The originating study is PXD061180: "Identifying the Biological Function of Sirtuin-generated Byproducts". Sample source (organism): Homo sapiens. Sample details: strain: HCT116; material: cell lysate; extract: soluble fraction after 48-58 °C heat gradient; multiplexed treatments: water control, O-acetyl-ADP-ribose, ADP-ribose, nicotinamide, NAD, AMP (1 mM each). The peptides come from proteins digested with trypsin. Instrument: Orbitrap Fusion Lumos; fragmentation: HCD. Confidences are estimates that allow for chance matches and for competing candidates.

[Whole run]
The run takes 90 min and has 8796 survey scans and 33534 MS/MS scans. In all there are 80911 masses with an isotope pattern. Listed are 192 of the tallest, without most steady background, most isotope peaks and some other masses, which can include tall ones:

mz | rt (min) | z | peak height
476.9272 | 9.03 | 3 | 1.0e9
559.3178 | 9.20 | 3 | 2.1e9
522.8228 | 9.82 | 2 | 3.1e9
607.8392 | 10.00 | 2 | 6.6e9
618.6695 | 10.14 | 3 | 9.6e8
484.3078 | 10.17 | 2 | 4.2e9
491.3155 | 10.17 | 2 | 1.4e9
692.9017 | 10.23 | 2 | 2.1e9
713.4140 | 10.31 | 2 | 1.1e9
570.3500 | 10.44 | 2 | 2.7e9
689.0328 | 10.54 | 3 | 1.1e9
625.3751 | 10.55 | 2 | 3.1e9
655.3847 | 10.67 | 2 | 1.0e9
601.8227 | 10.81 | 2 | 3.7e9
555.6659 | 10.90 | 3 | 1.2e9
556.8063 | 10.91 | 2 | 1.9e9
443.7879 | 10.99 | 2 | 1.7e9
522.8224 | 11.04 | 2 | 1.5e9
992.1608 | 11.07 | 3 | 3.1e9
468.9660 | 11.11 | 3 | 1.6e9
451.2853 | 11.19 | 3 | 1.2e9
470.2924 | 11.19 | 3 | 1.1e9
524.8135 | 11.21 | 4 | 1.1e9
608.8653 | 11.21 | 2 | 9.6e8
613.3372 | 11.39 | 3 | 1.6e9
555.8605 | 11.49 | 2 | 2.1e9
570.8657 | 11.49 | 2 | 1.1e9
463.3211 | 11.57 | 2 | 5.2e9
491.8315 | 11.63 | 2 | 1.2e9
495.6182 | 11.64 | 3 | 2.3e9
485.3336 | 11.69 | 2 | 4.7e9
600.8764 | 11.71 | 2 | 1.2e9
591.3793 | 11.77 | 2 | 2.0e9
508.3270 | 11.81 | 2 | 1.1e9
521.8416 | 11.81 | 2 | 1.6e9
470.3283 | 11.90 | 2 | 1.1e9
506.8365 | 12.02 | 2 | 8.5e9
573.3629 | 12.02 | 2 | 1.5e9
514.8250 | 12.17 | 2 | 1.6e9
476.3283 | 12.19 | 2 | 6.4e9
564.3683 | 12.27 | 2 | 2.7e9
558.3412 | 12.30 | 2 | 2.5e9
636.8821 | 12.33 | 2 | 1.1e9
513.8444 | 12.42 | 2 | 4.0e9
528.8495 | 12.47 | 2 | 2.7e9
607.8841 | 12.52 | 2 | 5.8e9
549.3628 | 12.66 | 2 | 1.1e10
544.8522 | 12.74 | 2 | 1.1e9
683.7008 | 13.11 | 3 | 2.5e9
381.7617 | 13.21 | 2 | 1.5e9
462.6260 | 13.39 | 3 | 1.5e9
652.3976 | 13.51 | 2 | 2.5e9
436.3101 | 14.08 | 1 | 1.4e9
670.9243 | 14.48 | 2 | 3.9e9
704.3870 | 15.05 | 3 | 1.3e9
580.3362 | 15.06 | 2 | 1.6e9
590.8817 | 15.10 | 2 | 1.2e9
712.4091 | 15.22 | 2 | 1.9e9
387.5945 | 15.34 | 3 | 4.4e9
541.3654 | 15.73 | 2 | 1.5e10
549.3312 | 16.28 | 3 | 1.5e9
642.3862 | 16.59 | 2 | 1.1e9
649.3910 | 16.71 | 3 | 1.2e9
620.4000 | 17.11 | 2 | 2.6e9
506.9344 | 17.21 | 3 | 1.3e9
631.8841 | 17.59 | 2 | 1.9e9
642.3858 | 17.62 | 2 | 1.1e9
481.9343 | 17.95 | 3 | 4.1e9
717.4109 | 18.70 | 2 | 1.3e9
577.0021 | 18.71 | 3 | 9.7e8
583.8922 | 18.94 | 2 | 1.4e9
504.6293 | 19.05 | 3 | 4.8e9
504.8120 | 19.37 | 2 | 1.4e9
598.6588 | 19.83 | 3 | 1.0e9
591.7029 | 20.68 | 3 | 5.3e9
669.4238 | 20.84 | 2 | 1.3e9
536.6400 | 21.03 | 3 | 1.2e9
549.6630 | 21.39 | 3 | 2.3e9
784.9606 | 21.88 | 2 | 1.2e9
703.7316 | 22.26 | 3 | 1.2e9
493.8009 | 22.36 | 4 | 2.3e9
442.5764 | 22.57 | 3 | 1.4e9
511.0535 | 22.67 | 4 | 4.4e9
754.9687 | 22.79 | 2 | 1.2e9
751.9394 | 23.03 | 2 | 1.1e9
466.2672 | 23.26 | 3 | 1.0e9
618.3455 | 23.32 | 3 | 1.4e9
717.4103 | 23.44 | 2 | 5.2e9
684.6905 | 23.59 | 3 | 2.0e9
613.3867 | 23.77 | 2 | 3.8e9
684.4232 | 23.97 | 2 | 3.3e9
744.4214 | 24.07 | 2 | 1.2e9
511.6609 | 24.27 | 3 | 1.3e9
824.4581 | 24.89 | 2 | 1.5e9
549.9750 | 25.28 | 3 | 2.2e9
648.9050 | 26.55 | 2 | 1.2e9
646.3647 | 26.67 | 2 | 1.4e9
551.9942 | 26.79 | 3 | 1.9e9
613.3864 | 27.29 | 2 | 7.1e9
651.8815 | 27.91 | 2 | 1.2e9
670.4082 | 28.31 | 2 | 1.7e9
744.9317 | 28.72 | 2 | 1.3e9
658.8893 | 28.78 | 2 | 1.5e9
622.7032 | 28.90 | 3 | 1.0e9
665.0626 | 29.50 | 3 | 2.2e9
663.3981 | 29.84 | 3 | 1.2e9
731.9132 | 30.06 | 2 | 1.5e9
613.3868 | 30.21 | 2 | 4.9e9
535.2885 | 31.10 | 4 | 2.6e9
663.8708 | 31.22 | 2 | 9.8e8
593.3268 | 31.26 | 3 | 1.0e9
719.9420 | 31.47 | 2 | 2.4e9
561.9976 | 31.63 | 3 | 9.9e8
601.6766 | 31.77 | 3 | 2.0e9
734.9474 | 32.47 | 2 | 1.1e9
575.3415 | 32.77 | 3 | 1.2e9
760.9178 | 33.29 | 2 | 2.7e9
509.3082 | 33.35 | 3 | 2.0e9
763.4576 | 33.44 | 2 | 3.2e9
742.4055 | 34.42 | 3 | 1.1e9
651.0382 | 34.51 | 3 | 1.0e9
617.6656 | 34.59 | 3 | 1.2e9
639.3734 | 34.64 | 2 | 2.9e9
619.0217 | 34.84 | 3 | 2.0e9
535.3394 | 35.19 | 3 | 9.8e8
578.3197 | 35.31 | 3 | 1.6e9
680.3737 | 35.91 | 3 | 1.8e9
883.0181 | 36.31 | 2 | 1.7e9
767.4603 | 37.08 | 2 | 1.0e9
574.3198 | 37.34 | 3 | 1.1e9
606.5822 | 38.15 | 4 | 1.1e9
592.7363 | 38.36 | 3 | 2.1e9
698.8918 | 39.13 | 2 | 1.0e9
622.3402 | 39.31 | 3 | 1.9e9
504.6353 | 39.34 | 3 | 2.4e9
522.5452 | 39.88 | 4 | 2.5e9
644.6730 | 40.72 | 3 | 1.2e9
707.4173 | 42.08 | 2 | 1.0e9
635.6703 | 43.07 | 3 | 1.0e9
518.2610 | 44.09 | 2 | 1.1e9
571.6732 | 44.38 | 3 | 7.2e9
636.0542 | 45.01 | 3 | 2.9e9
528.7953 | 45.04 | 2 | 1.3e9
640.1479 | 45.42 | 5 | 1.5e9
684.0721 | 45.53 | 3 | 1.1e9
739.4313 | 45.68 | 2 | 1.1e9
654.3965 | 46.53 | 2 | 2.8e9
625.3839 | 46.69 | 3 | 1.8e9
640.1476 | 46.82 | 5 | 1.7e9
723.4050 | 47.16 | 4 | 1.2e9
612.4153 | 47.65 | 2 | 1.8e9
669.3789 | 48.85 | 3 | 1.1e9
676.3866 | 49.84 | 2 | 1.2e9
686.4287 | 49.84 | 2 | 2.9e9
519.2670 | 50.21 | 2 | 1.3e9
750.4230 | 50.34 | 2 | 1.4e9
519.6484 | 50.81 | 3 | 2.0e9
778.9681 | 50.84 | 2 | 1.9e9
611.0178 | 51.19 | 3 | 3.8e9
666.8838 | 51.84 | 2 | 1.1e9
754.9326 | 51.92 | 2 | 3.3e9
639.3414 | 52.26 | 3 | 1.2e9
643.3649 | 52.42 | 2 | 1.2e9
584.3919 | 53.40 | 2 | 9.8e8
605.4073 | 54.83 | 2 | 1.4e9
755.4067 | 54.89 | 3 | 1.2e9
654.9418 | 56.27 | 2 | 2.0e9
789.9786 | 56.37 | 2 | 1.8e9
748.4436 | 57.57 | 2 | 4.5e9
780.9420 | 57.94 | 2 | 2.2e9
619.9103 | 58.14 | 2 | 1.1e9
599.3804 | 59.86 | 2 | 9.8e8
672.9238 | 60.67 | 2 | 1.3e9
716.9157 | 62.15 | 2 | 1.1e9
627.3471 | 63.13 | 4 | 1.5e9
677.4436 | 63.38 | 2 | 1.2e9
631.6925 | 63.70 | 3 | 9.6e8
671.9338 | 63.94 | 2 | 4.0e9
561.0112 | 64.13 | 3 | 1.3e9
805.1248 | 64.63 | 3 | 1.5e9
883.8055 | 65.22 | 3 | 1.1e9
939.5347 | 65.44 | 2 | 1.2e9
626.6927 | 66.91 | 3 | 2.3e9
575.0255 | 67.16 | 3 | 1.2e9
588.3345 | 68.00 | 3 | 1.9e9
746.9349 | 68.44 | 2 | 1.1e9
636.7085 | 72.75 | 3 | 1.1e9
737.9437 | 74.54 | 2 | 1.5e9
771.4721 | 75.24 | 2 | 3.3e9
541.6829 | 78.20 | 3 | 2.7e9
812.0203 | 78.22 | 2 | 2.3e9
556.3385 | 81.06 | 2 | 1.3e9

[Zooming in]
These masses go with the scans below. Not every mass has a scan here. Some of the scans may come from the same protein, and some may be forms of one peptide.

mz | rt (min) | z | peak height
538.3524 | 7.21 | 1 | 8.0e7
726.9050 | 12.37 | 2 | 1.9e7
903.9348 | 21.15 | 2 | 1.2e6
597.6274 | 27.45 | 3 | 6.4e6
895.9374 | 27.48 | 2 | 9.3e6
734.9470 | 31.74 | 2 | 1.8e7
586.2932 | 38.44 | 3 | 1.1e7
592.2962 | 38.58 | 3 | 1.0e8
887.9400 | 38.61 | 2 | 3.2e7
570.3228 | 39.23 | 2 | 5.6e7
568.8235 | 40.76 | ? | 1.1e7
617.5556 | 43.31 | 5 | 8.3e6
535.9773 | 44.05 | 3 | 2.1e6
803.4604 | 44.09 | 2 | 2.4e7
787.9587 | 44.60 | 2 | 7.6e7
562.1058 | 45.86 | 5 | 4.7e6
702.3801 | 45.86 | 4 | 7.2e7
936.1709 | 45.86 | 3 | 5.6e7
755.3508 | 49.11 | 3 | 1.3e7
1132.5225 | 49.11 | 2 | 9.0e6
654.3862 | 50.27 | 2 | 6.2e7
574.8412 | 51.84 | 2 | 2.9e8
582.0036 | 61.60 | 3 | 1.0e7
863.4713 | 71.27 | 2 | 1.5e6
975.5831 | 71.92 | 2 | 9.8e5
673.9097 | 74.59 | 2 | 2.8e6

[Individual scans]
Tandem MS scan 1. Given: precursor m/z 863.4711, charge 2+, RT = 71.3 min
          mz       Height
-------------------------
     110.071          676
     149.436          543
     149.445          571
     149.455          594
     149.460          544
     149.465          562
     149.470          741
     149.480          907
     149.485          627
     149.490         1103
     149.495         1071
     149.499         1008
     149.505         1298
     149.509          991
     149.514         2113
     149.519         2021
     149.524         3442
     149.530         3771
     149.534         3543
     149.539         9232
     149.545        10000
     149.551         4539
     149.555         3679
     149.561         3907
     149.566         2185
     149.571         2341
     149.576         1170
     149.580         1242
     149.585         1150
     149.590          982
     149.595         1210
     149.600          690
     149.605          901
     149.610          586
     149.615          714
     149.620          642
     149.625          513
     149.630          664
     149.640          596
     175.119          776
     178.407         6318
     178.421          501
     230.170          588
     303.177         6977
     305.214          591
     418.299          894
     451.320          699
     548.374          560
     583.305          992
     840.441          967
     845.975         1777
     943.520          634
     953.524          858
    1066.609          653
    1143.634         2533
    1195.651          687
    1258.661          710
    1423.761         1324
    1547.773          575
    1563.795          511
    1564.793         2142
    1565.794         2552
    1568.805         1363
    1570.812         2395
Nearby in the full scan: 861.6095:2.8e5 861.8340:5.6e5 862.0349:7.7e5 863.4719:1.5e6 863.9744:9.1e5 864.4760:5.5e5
Possible identities:
* [TMTpro]-YDSLGLLELDQR | 99%
Protein: RAC-beta serine/threonine-protein kinase (AKT2, P31751)
Fragment matches: y1 175.119; y2 303.177; intact tag 305.214; b2 583.305; b5 840.441; y8 943.520; b6 953.524; b7 1066.609; y10 1143.634; b8 1195.651; y11 1258.661; b10 1423.761

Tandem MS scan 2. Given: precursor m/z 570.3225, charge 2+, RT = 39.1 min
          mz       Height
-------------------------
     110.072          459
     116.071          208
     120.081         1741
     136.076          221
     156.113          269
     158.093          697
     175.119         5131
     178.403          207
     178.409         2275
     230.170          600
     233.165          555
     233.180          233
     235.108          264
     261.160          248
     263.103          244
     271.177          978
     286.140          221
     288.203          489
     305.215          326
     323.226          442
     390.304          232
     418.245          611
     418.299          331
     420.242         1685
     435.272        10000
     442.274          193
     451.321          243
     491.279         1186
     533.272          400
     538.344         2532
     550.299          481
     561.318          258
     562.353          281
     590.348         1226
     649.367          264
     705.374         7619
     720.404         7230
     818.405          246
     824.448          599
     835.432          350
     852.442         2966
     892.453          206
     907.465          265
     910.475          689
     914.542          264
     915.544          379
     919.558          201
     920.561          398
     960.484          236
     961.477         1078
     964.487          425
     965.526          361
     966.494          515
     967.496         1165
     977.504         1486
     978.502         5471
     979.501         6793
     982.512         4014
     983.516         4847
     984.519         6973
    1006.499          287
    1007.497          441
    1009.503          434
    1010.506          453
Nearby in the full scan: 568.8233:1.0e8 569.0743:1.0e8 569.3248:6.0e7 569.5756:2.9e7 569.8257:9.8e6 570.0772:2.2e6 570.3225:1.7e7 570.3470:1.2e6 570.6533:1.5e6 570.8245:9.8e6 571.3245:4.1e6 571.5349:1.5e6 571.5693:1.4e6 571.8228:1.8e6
Possible identities:
* [TMTpro]-DAVDFLR | 99%
Protein: Epidermal growth factor receptor kinase substrate 8-like protein 2 (EPS8L2, Q9H6S3)
Fragment matches: F immonium 120.081; y1-NH3 158.093; y1 175.119; internal-FL-CO 233.165; internal-DF-CO 235.108; internal-FL 261.160; internal-DF 263.103; y2-NH3 271.177; internal-AVD 286.140; y2 288.203; intact tag 305.215; y3-NH3 418.245; b1 420.242; y3 435.272; b2 491.279; y4-NH3 533.272; y4 550.299; parent-H2O++ 561.318; a3 562.353; b3 590.348; y5 649.367; b4 705.374; y6 720.404; a5 824.448; b5 852.442; b6 965.526

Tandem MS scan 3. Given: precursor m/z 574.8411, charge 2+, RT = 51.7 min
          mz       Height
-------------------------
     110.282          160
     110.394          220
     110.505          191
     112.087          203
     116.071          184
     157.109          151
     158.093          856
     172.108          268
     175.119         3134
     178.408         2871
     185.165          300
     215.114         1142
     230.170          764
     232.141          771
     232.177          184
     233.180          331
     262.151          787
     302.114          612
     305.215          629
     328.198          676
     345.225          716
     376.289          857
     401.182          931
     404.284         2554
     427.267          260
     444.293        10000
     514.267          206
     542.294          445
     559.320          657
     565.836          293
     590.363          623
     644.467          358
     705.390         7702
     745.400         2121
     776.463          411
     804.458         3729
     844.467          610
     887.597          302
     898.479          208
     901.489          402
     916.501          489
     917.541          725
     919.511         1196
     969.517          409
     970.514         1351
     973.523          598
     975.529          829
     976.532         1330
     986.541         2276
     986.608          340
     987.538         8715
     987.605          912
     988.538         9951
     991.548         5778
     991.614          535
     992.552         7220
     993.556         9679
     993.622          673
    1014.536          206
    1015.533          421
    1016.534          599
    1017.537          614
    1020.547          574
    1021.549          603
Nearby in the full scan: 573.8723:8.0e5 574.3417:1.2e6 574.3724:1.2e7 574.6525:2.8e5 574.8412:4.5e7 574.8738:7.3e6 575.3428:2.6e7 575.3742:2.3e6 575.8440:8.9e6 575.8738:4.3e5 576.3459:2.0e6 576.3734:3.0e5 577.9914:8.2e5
Possible identities:
* [TMTpro]-VWDVIGR | 99%
Protein: Copper chaperone for superoxide dismutase (CCS, O14618)
Fragment matches: R-NH3 immonium 112.087; y1-H2O 157.109; y1-NH3 158.093; y1 175.119; y2-NH3 215.114; y2 232.141; intact tag 305.215; y3-NH3 328.198; y3 345.225; a1 376.289; internal-WDV 401.182; b1 404.284; y4-NH3 427.267; y4 444.293; internal-WDVI 514.267; y5-NH3 542.294; y5 559.320; parent-H2O++ 565.836; b2 590.363; b3 705.390; y6 745.400; a4 776.463; b4 804.458; b5 917.541

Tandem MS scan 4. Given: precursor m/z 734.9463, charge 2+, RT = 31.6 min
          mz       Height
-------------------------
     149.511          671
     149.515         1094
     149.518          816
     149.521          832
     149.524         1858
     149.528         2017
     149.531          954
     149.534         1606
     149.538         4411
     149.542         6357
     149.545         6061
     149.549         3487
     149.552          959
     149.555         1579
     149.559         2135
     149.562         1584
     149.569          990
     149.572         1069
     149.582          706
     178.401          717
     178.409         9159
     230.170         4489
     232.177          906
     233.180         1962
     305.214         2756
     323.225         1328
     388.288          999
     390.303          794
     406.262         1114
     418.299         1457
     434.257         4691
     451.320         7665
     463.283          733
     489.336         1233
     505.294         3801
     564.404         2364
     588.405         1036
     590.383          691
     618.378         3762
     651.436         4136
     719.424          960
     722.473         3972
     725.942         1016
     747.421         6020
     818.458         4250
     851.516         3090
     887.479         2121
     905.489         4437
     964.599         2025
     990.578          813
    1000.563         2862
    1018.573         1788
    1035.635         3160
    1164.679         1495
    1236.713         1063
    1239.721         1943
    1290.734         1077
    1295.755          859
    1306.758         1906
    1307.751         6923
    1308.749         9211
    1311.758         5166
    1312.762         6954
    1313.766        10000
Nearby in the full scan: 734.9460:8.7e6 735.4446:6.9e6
Possible identities:
* [TMTpro]-EALEASIK[TMTpro] | 99%
Protein: GRIP and coiled-coil domain-containing protein 1 (GCC1, Q96CN9)
Fragment matches: intact tag 305.214; a1 406.262; b1 434.257; y1 451.320; b2 505.294; y2 564.404; a3 590.383; b3 618.378; y3 651.436; a4 719.424; y4 722.473; parent-H2O++ 725.942; b4 747.421; b5 818.458; y5 851.516; b6-H2O 887.479; b6 905.489; y6 964.599; a7 990.578; b7-H2O 1000.563; b7 1018.573; y7 1035.635

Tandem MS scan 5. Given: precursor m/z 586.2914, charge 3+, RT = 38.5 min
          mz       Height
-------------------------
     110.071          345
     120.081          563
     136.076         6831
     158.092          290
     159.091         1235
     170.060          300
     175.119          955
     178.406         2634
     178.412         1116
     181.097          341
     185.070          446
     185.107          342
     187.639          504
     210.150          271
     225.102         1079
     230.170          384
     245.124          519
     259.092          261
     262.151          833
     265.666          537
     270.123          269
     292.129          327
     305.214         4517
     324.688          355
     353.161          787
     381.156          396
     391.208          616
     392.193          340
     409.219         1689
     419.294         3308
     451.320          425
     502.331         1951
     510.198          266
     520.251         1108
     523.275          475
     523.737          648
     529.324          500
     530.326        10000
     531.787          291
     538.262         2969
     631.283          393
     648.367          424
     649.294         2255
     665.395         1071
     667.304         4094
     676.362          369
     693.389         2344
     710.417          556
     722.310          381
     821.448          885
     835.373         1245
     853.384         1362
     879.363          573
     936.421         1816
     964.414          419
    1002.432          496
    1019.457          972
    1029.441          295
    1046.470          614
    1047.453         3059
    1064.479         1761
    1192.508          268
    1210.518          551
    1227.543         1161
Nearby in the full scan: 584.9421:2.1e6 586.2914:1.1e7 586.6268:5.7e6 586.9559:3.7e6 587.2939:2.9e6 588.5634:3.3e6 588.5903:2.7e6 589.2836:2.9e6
Possible identities:
* [TMTpro]-PQYQT[Dehydrated]WEEFSR | 60%
* [TMTpro]-PQYQTWE[Dehydrated]EFSR | 25%
The doubt is over which residue is modified.
Protein: Signal recognition particle 9 kDa protein (SRP9, P49458)
Fragment matches, taking the likeliest candidate: F immonium 120.081; Y immonium 136.076; y1-NH3 158.092; W immonium 159.091; y1 175.119; y2-NH3 245.124; internal-EE 259.092; y2 262.151; internal-T[Dehydrated]W 270.123; internal-QY 292.129; intact tag 305.214; y3-H2O 391.208; y3-NH3 392.193; y3 409.219; a2 502.331; y4-H2O 520.251; y8-H2O++ 523.737; b2 530.326; y4 538.262; y5-H2O 649.294; a3 665.395; y5 667.304; b3-NH3 676.362; b3 693.389; b4 821.448; y6-H2O 835.373; y6 853.384; y7 936.421; y8-H2O 1046.470; y8-NH3 1047.453; y8 1064.479; y9-NH3 1210.518; y9 1227.543

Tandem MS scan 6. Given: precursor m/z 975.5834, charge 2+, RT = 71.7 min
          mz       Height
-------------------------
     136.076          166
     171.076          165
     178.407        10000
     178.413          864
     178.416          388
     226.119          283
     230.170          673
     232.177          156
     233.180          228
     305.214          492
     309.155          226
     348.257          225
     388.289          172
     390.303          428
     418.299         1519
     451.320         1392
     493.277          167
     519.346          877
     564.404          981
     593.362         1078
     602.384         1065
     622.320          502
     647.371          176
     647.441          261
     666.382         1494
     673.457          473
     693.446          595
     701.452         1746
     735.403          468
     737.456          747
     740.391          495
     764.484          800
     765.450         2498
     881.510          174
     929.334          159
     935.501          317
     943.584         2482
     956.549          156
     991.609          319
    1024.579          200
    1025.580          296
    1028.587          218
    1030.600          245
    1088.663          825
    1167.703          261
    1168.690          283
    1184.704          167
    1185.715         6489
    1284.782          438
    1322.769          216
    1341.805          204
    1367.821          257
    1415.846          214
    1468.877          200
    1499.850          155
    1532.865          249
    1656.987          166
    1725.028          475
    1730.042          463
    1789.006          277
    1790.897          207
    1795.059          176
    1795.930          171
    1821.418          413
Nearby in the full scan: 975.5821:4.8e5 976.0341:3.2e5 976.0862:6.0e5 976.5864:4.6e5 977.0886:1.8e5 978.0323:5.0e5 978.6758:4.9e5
Possible identities:
* [TMTpro]-LTM[Oxidation]VPPNIAELK[TMTpro] | 99%
Protein: Ras suppressor protein 1 (RSU1, Q15404)
Fragment matches: intact tag 305.214; internal-PPN 309.155; a1 390.303; b1 418.299; y1 451.320; internal-PPNIA 493.277; b2 519.346; y2 564.404; y8++ 593.362; b3-CH4SO 602.384; internal-PPNIAE 622.320; b3 666.382; y3 693.446; b4-CH4SO 701.452; a4 737.456; y4 764.484; b4 765.450; parent-CH4SO++ 943.584; y6 991.609; y7 1088.663; y8-H2O 1167.703; y8 1185.715; y9 1284.782; b10-CH4SO 1322.769; y10-CH4SO 1367.821; y11-CH4SO 1468.877; b11 1499.850; y11 1532.865

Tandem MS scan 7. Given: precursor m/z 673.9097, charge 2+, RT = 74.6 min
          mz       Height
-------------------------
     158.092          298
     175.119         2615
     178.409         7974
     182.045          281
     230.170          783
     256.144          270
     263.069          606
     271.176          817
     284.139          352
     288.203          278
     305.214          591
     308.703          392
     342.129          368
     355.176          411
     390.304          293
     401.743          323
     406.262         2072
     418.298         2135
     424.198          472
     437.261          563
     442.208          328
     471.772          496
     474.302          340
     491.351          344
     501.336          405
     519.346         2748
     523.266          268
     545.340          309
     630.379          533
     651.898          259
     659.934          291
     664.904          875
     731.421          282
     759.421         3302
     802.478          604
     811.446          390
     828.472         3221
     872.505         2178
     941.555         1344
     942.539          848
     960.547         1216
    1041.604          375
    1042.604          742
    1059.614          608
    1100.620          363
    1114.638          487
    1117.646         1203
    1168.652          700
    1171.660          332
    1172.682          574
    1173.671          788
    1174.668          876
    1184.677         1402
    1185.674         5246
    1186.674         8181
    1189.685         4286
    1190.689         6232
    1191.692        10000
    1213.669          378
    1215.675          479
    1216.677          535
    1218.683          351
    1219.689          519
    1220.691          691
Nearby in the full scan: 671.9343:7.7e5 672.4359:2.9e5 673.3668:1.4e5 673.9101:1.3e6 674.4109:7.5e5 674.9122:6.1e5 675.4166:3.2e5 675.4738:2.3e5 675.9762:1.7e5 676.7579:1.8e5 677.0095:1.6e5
Possible identities:
* [TMTpro]-TLPWASVLR | 99%
Protein: TBC1 domain family member 10B (TBC1D10B, Q4KMP7)
Fragment matches: y1-NH3 158.092; y1 175.119; y2-NH3 271.176; y2 288.203; intact tag 305.214; internal-PWA 355.176; b1 406.262; internal-PWAS 442.208; y4 474.302; a2 491.351; b2-H2O 501.336; b2 519.346; y5 545.340; parent-H2O++ 664.904; y6 731.421; b4 802.478; y7-NH3 811.446; y7 828.472; y8 941.555; b6-H2O 942.539; b6 960.547; b7-H2O 1041.604; b7 1059.614

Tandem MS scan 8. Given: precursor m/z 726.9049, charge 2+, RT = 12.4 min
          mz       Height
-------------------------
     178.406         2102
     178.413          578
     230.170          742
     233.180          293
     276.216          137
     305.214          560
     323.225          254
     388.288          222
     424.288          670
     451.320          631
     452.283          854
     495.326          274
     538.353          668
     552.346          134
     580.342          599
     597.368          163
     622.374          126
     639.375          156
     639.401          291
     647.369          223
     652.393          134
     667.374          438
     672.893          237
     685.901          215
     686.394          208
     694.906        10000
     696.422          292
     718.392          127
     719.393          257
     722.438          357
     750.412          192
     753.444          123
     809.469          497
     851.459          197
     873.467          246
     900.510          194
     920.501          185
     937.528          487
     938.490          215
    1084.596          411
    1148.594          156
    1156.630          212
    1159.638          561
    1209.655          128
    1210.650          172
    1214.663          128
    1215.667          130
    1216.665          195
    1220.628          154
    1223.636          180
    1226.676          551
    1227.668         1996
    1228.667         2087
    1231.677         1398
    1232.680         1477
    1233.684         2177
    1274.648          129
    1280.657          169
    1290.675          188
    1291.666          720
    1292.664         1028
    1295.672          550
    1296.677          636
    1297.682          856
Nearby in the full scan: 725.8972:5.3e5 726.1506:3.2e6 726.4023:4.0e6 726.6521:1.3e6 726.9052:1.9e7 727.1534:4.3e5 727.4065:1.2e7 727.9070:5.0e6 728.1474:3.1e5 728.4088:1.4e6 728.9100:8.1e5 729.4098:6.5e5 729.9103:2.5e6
Possible identities:
* [TMTpro]-FQSM[Oxidation]TSK[TMTpro] | 90%
Protein: Serine incorporator 3 (SERINC3, Q13530)
Fragment matches: intact tag 305.214; a1 424.288; y1 451.320; b1 452.283; y2 538.353; a2 552.346; b2 580.342; y3-NH3 622.374; a3 639.375; y3 639.401; b3 667.374; parent-CH4SO++ 694.906; parent-NH3++ 718.392; y4-CH4SO 722.438; b4-CH4SO 750.412; y5-CH4SO 809.469; b5-CH4SO 851.459; y5 873.467; y6-CH4SO 937.528; b6-CH4SO 938.490

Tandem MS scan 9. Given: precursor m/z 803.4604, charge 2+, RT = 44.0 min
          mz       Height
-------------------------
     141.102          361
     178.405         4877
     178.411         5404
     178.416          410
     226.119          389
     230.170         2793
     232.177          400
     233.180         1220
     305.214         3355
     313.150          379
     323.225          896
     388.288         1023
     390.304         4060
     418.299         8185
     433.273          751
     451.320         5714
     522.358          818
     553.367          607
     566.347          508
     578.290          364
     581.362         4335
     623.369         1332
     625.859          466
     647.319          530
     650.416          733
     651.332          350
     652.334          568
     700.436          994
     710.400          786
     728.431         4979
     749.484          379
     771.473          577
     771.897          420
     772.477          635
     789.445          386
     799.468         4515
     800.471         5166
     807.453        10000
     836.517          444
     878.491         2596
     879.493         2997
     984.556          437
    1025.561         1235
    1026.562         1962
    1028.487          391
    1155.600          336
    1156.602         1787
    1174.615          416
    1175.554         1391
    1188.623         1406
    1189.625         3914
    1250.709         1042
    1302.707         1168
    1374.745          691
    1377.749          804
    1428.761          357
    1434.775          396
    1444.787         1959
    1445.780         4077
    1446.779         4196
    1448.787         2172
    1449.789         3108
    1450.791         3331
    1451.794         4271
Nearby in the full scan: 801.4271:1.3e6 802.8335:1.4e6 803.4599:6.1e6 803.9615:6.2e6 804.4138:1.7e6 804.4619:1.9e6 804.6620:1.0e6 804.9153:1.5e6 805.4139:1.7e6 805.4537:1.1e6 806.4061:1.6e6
Possible identities:
* [TMTpro]-IYFAPSGDK[TMTpro] | 99%
Protein: Protein disulfide-isomerase A4 (PDIA4, P13667)
Fragment matches: intact tag 305.214; internal-APSG 313.150; a1 390.304; b1 418.299; y1 451.320; a2 553.367; y2 566.347; b2 581.362; y3 623.369; a3 700.436; y4 710.400; b3 728.431; a4 771.473; y5-H2O 789.445; b4 799.468; y5 807.453; y6 878.491; y7 1025.561; b8 1155.600; y8 1188.623

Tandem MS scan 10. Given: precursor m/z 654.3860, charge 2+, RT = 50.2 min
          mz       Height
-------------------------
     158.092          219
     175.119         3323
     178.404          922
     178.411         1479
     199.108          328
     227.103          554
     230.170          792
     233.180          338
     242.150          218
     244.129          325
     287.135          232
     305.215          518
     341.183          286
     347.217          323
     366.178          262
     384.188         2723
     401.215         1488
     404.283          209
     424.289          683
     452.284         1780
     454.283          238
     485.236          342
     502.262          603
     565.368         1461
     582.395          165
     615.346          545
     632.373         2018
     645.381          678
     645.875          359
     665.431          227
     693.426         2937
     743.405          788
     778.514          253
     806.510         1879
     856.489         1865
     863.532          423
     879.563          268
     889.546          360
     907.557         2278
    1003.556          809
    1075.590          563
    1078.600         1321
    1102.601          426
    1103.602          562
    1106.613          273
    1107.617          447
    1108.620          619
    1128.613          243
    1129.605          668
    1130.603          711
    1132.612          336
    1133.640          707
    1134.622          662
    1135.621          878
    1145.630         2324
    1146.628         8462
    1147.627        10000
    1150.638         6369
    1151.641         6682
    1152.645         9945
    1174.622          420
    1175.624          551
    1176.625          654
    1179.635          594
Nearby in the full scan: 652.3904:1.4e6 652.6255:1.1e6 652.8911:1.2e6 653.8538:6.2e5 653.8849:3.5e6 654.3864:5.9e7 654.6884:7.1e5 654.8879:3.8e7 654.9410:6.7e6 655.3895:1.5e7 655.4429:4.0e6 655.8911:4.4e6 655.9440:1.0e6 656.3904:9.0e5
Possible identities:
* [TMTpro]-FLQLTPER | 99%
Protein: Copper chaperone for superoxide dismutase (CCS, O14618)
Fragment matches: y1-NH3 158.092; y1 175.119; y2-NH3 287.135; intact tag 305.215; y3-NH3 384.188; y3 401.215; a1 424.289; b1 452.284; y4-NH3 485.236; y4 502.262; b2 565.368; y5 615.346; parent-H2O++ 645.381; parent-NH3++ 645.875; a3 665.431; b3 693.426; y6 743.405; a4 778.514; b4 806.510; y7 856.489; a5 879.563; b5-H2O 889.546; b5 907.557

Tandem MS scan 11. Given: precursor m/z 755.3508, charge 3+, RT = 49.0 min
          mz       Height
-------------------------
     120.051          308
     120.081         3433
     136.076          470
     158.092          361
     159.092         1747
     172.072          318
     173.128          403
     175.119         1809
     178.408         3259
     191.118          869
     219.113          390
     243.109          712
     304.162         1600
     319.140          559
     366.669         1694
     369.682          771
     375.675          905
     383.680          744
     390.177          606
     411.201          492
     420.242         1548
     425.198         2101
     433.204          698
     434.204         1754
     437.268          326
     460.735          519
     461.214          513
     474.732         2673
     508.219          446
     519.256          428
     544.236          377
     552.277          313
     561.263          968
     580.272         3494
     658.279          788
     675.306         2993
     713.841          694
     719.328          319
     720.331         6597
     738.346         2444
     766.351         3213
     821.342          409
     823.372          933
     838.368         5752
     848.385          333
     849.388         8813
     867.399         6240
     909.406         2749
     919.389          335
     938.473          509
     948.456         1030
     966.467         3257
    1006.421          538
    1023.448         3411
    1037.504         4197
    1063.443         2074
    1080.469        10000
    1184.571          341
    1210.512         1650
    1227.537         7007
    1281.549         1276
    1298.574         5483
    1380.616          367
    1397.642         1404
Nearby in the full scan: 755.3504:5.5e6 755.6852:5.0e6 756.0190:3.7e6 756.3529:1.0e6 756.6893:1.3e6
Possible identities:
* [TMTpro]-DC[Carbamidomethyl]WTVAFGNAYNQEER | 99%
Protein: Dynein axonemal assembly factor 10 (DNAAF10, Q96MX6)
Fragment matches: F immonium 120.081; Y immonium 136.076; y1-NH3 158.092; W immonium 159.092; internal-GN 172.072; y1 175.119; internal-AF-CO 191.118; internal-AF 219.113; internal-NQ 243.109; y2 304.162; internal-FGN 319.140; internal-AFGN 390.177; b1 420.242; y3 433.204; y4-NH3 544.236; a2 552.277; y4 561.263; b2 580.272; y5-NH3 658.279; y5 675.306; b3 766.351; y6-NH3 821.342; y6 838.368; b4-H2O 849.388; b4 867.399; y7 909.406; a5 938.473; b5-H2O 948.456; b5 966.467; y8-NH3 1006.421; y8 1023.448; b6 1037.504; y9-NH3 1063.443; y9 1080.469; b7 1184.571; y10-NH3 1210.512; y10 1227.537; y11-NH3 1281.549; y11 1298.574; y12-NH3 1380.616; y12 1397.642

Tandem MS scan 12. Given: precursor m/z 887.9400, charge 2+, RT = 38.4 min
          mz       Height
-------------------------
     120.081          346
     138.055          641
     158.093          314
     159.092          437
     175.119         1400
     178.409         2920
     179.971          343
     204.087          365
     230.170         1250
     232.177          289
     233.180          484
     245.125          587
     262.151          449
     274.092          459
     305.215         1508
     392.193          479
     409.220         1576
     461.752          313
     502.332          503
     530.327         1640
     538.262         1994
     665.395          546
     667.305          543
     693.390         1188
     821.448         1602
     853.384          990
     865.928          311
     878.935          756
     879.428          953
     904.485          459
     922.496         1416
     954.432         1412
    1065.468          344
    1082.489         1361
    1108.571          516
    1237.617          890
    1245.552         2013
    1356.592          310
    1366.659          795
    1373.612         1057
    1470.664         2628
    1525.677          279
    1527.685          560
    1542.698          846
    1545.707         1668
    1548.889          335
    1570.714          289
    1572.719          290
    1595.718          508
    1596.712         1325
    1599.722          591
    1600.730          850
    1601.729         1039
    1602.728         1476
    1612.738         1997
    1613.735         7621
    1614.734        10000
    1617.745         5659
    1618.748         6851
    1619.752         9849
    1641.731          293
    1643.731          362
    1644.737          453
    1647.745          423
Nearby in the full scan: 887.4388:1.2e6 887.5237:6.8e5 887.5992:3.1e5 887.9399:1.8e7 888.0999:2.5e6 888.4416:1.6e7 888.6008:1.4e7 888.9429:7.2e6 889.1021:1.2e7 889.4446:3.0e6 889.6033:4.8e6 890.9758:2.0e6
Possible identities:
* [TMTpro]-PQYQTWEEFSR | 99%
Protein: Signal recognition particle 9 kDa protein (SRP9, P49458)
Fragment matches: F immonium 120.081; y1-NH3 158.093; W immonium 159.092; y1 175.119; y2-NH3 245.125; y2 262.151; intact tag 305.215; y3-NH3 392.193; y3 409.220; a2 502.332; b2 530.327; y4 538.262; a3 665.395; y5 667.305; b3 693.390; b4 821.448; y6 853.384; parent-H2O++ 878.935; parent-NH3++ 879.428; b5-H2O 904.485; b5 922.496; y7 954.432; y8-NH3 1065.468; y8 1082.489; b6 1108.571; b7 1237.617; y9 1245.552; y10-NH3 1356.592; b8 1366.659; y10 1373.612

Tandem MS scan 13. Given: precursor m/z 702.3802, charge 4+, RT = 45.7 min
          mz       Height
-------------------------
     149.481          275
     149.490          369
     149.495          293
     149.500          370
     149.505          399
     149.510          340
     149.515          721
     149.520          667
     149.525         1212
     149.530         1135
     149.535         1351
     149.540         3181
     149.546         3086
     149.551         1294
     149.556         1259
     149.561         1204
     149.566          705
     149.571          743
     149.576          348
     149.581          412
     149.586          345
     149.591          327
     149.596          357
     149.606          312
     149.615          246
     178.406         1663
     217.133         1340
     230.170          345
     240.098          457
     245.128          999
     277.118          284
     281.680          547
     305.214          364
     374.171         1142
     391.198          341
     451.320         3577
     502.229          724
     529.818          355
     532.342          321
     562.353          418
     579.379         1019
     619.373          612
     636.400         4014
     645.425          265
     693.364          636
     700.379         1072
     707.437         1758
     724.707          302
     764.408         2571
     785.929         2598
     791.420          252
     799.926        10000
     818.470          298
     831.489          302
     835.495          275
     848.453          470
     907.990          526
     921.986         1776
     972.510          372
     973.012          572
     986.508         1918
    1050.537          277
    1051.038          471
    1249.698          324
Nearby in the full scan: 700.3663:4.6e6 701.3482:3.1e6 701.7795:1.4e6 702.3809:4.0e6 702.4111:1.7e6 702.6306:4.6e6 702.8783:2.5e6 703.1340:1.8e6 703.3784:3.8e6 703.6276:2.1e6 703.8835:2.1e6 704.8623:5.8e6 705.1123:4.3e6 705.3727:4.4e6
Possible identities:
* [TMTpro]-NILGEARPEDAGAPFEQAGQK[TMTpro] | 99%
Protein: Epidermal growth factor receptor kinase substrate 8-like protein 2 (EPS8L2, Q9H6S3)
Fragment matches: internal-PF-CO 217.133; internal-PF 245.128; internal-FE 277.118; y2-NH3++ 281.680; intact tag 305.214; internal-PFE 374.171; y1 451.320; internal-PFEQ 502.229; b7++ 529.818; b2 532.342; y2-NH3 562.353; y2 579.379; y3-NH3 619.373; y3 636.400; b3 645.425; b10++ 700.379; y4 707.437; b12++ 764.408; b13-NH3++ 791.420; b13++ 799.926; y5-NH3 818.470; b5 831.489; y5 835.495; b14++ 848.453; b15++ 921.986; b16++ 986.508; b17++ 1050.537; b17++ isotope 1051.038

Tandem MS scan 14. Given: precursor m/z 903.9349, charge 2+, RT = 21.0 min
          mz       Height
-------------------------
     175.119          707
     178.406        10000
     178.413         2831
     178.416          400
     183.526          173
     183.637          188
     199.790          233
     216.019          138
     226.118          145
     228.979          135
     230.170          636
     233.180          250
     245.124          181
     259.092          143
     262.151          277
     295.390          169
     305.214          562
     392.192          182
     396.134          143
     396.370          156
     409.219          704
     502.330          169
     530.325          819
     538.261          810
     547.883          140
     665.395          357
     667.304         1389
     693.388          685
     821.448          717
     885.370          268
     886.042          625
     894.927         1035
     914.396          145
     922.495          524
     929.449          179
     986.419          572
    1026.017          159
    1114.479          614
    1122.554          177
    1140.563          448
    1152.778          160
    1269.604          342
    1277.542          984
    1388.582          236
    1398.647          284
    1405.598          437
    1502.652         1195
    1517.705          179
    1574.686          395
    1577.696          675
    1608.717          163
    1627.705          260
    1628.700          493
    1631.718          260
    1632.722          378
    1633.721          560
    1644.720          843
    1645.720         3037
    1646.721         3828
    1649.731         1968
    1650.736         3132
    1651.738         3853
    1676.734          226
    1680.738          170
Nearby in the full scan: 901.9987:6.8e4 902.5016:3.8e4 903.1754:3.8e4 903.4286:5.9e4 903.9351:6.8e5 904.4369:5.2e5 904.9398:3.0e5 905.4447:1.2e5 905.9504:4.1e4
Against scan 12, this peptide measures about 31.99 Da heavier. Shared peaks include scan 12's b3, b4, b5, y1, y2, y3, y4 and y5. Shifted by that mass: scan 12's b6 to 1140.563, b7 to 1269.604, b8 to 1398.647, y6 to 885.370, y7 to 986.419.
Possible identities:
* [TMTpro]-PQYQTW[Dioxidation]EEFSR | 90%
Protein: Signal recognition particle 9 kDa protein (SRP9, P49458)
Fragment matches: y1 175.119; y2-NH3 245.124; y2 262.151; intact tag 305.214; y3-NH3 392.192; y3 409.219; a2 502.330; b2 530.325; y4 538.261; a3 665.395; y5 667.304; b3 693.388; b4 821.448; y6 885.370; parent-H2O++ 894.927; b5 922.495; y7 986.419; y8 1114.479; b6-H2O 1122.554; b6 1140.563; b7 1269.604; y9 1277.542; y10-NH3 1388.582; b8 1398.647; y10 1405.598

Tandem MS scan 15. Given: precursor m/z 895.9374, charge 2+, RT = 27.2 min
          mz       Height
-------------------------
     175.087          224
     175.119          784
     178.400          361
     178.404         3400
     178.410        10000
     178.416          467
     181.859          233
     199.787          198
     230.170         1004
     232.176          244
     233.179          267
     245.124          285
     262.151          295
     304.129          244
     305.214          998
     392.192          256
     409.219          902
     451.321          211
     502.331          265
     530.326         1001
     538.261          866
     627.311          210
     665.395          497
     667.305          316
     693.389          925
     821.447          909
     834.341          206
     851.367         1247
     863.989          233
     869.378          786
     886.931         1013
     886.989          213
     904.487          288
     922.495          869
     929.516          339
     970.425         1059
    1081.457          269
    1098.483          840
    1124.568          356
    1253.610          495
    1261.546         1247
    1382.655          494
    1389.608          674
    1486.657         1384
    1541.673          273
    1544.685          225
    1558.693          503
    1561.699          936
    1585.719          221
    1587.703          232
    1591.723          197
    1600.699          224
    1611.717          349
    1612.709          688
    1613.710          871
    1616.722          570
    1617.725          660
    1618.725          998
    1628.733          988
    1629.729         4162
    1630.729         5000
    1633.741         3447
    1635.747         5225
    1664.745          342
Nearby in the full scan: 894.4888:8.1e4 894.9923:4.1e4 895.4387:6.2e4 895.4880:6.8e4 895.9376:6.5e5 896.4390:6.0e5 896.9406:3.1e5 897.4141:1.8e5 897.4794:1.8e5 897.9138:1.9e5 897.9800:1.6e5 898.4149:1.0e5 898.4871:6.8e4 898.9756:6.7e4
Relative to scan 12, this peptide measures about 15.99 Da heavier. Shared peaks include scan 12's b3, b4, b5, y1, y2, y3, y4 and y5. Shifted by that mass: scan 12's b6 to 1124.568, b7 to 1253.610, b8 to 1382.655, y6 to 869.378, y7 to 970.425.
Possible identities:
* [TMTpro]-PQYQTW[Oxidation]EEFSR | 90%
Protein: Signal recognition particle 9 kDa protein (SRP9, P49458)
Fragment matches: y1 175.119; y2-NH3 245.124; y2 262.151; intact tag 305.214; y3-NH3 392.192; y3 409.219; a2 502.331; b2 530.326; y4 538.261; a3 665.395; y5 667.305; b3 693.389; b4 821.447; y6-H2O 851.367; y6 869.378; parent-H2O++ 886.931; b5-H2O 904.487; b5 922.495; y7 970.425; y8-NH3 1081.457; y8 1098.483; b6 1124.568; b7 1253.610; y9 1261.546; b8 1382.655; y10 1389.608

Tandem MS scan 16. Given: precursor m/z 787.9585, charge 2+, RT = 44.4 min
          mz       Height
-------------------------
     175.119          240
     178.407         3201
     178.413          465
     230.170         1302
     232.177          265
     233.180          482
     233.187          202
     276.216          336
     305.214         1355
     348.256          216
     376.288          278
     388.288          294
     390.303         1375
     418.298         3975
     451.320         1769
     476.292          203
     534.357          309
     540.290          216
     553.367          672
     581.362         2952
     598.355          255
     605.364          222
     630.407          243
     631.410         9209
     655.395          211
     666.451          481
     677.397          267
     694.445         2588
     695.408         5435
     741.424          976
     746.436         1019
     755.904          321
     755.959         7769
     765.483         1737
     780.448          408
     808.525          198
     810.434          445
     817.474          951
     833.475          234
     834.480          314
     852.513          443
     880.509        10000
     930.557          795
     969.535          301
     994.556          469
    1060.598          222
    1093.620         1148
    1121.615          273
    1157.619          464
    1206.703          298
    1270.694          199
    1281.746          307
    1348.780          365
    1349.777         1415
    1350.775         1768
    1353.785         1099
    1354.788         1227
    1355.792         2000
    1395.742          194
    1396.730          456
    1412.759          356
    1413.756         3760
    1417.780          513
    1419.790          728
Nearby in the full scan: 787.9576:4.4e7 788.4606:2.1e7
Possible identities:
* [TMTpro]-LYLADPM[Oxidation]K[TMTpro] | 99%
Protein: Signal recognition particle 9 kDa protein (SRP9, P49458)
Fragment matches: intact tag 305.214; a1 390.303; b1 418.298; y1 451.320; y2-CH4SO 534.357; a2 553.367; b2 581.362; y2 598.355; y3-CH4SO 631.410; a3 666.451; y3-H2O 677.397; b3 694.445; y3 695.408; y4-CH4SO 746.436; parent-CH4SO++ 755.959; b4 765.483; y4 810.434; y5-CH4SO 817.474; a5 852.513; b5 880.509; y6-CH4SO 930.557; y6 994.556; b7-CH4SO 1060.598; y7-CH4SO 1093.620; y7 1157.619

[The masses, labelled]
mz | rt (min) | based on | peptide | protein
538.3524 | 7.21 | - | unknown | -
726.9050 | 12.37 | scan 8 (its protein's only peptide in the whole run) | [TMTpro]-FQSM[Oxidation]TSK[TMTpro] | SERINC3 (rests on one peptide)
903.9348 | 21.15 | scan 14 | [TMTpro]-PQYQTW[Dioxidation]EEFSR | SRP9
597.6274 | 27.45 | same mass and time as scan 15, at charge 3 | [TMTpro]-PQYQTW[Oxidation]EEFSR | SRP9
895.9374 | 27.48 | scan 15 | [TMTpro]-PQYQTW[Oxidation]EEFSR | SRP9
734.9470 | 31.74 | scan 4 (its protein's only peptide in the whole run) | [TMTpro]-EALEASIK[TMTpro] | GCC1 (rests on one peptide)
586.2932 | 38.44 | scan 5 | [TMTpro]-PQYQT[Dehydrated]WEEFSR (site uncertain) | SRP9
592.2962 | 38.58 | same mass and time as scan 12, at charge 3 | [TMTpro]-PQYQTWEEFSR | SRP9
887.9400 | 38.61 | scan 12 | [TMTpro]-PQYQTWEEFSR | SRP9
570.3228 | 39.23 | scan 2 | [TMTpro]-DAVDFLR | EPS8L2
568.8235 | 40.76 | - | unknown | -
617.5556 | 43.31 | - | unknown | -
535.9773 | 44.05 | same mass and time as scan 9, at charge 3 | [TMTpro]-IYFAPSGDK[TMTpro] | PDIA4
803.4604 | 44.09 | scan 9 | [TMTpro]-IYFAPSGDK[TMTpro] | PDIA4
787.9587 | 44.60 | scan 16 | [TMTpro]-LYLADPM[Oxidation]K[TMTpro] | SRP9
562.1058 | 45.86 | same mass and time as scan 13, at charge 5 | [TMTpro]-NILGEARPEDAGAPFEQAGQK[TMTpro] | EPS8L2
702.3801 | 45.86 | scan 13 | [TMTpro]-NILGEARPEDAGAPFEQAGQK[TMTpro] | EPS8L2
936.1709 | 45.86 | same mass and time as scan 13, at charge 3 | [TMTpro]-NILGEARPEDAGAPFEQAGQK[TMTpro] | EPS8L2
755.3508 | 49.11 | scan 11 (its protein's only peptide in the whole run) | [TMTpro]-DC[Carbamidomethyl]WTVAFGNAYNQEER | DNAAF10 (rests on one peptide)
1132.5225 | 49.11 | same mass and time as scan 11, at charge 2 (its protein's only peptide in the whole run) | [TMTpro]-DC[Carbamidomethyl]WTVAFGNAYNQEER | DNAAF10 (rests on one peptide)
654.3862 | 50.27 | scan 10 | [TMTpro]-FLQLTPER | CCS
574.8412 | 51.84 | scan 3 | [TMTpro]-VWDVIGR | CCS
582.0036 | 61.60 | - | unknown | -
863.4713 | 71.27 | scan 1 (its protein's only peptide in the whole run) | [TMTpro]-YDSLGLLELDQR | AKT2 (rests on one peptide)
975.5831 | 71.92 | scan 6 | [TMTpro]-LTM[Oxidation]VPPNIAELK[TMTpro] | RSU1
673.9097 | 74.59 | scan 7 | [TMTpro]-TLPWASVLR | TBC1D10B

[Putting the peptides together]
- Scans 2 and 13: 2 peptides of Epidermal growth factor receptor kinase substrate 8-like protein 2 (EPS8L2, Q9H6S3). These scans cover residues 375-381 and 544-564 of its 715 residues.
- Scans 3 and 10: 2 peptides of Copper chaperone for superoxide dismutase (CCS, O14618). These scans cover residues 105-112 and 190-196 of its 274 residues.
- Scans 5, 12, 14, 15 and 16: 2 peptides of Signal recognition particle 9 kDa protein (SRP9, P49458). These scans cover residues 2-12 and 17-24 of its 86 residues.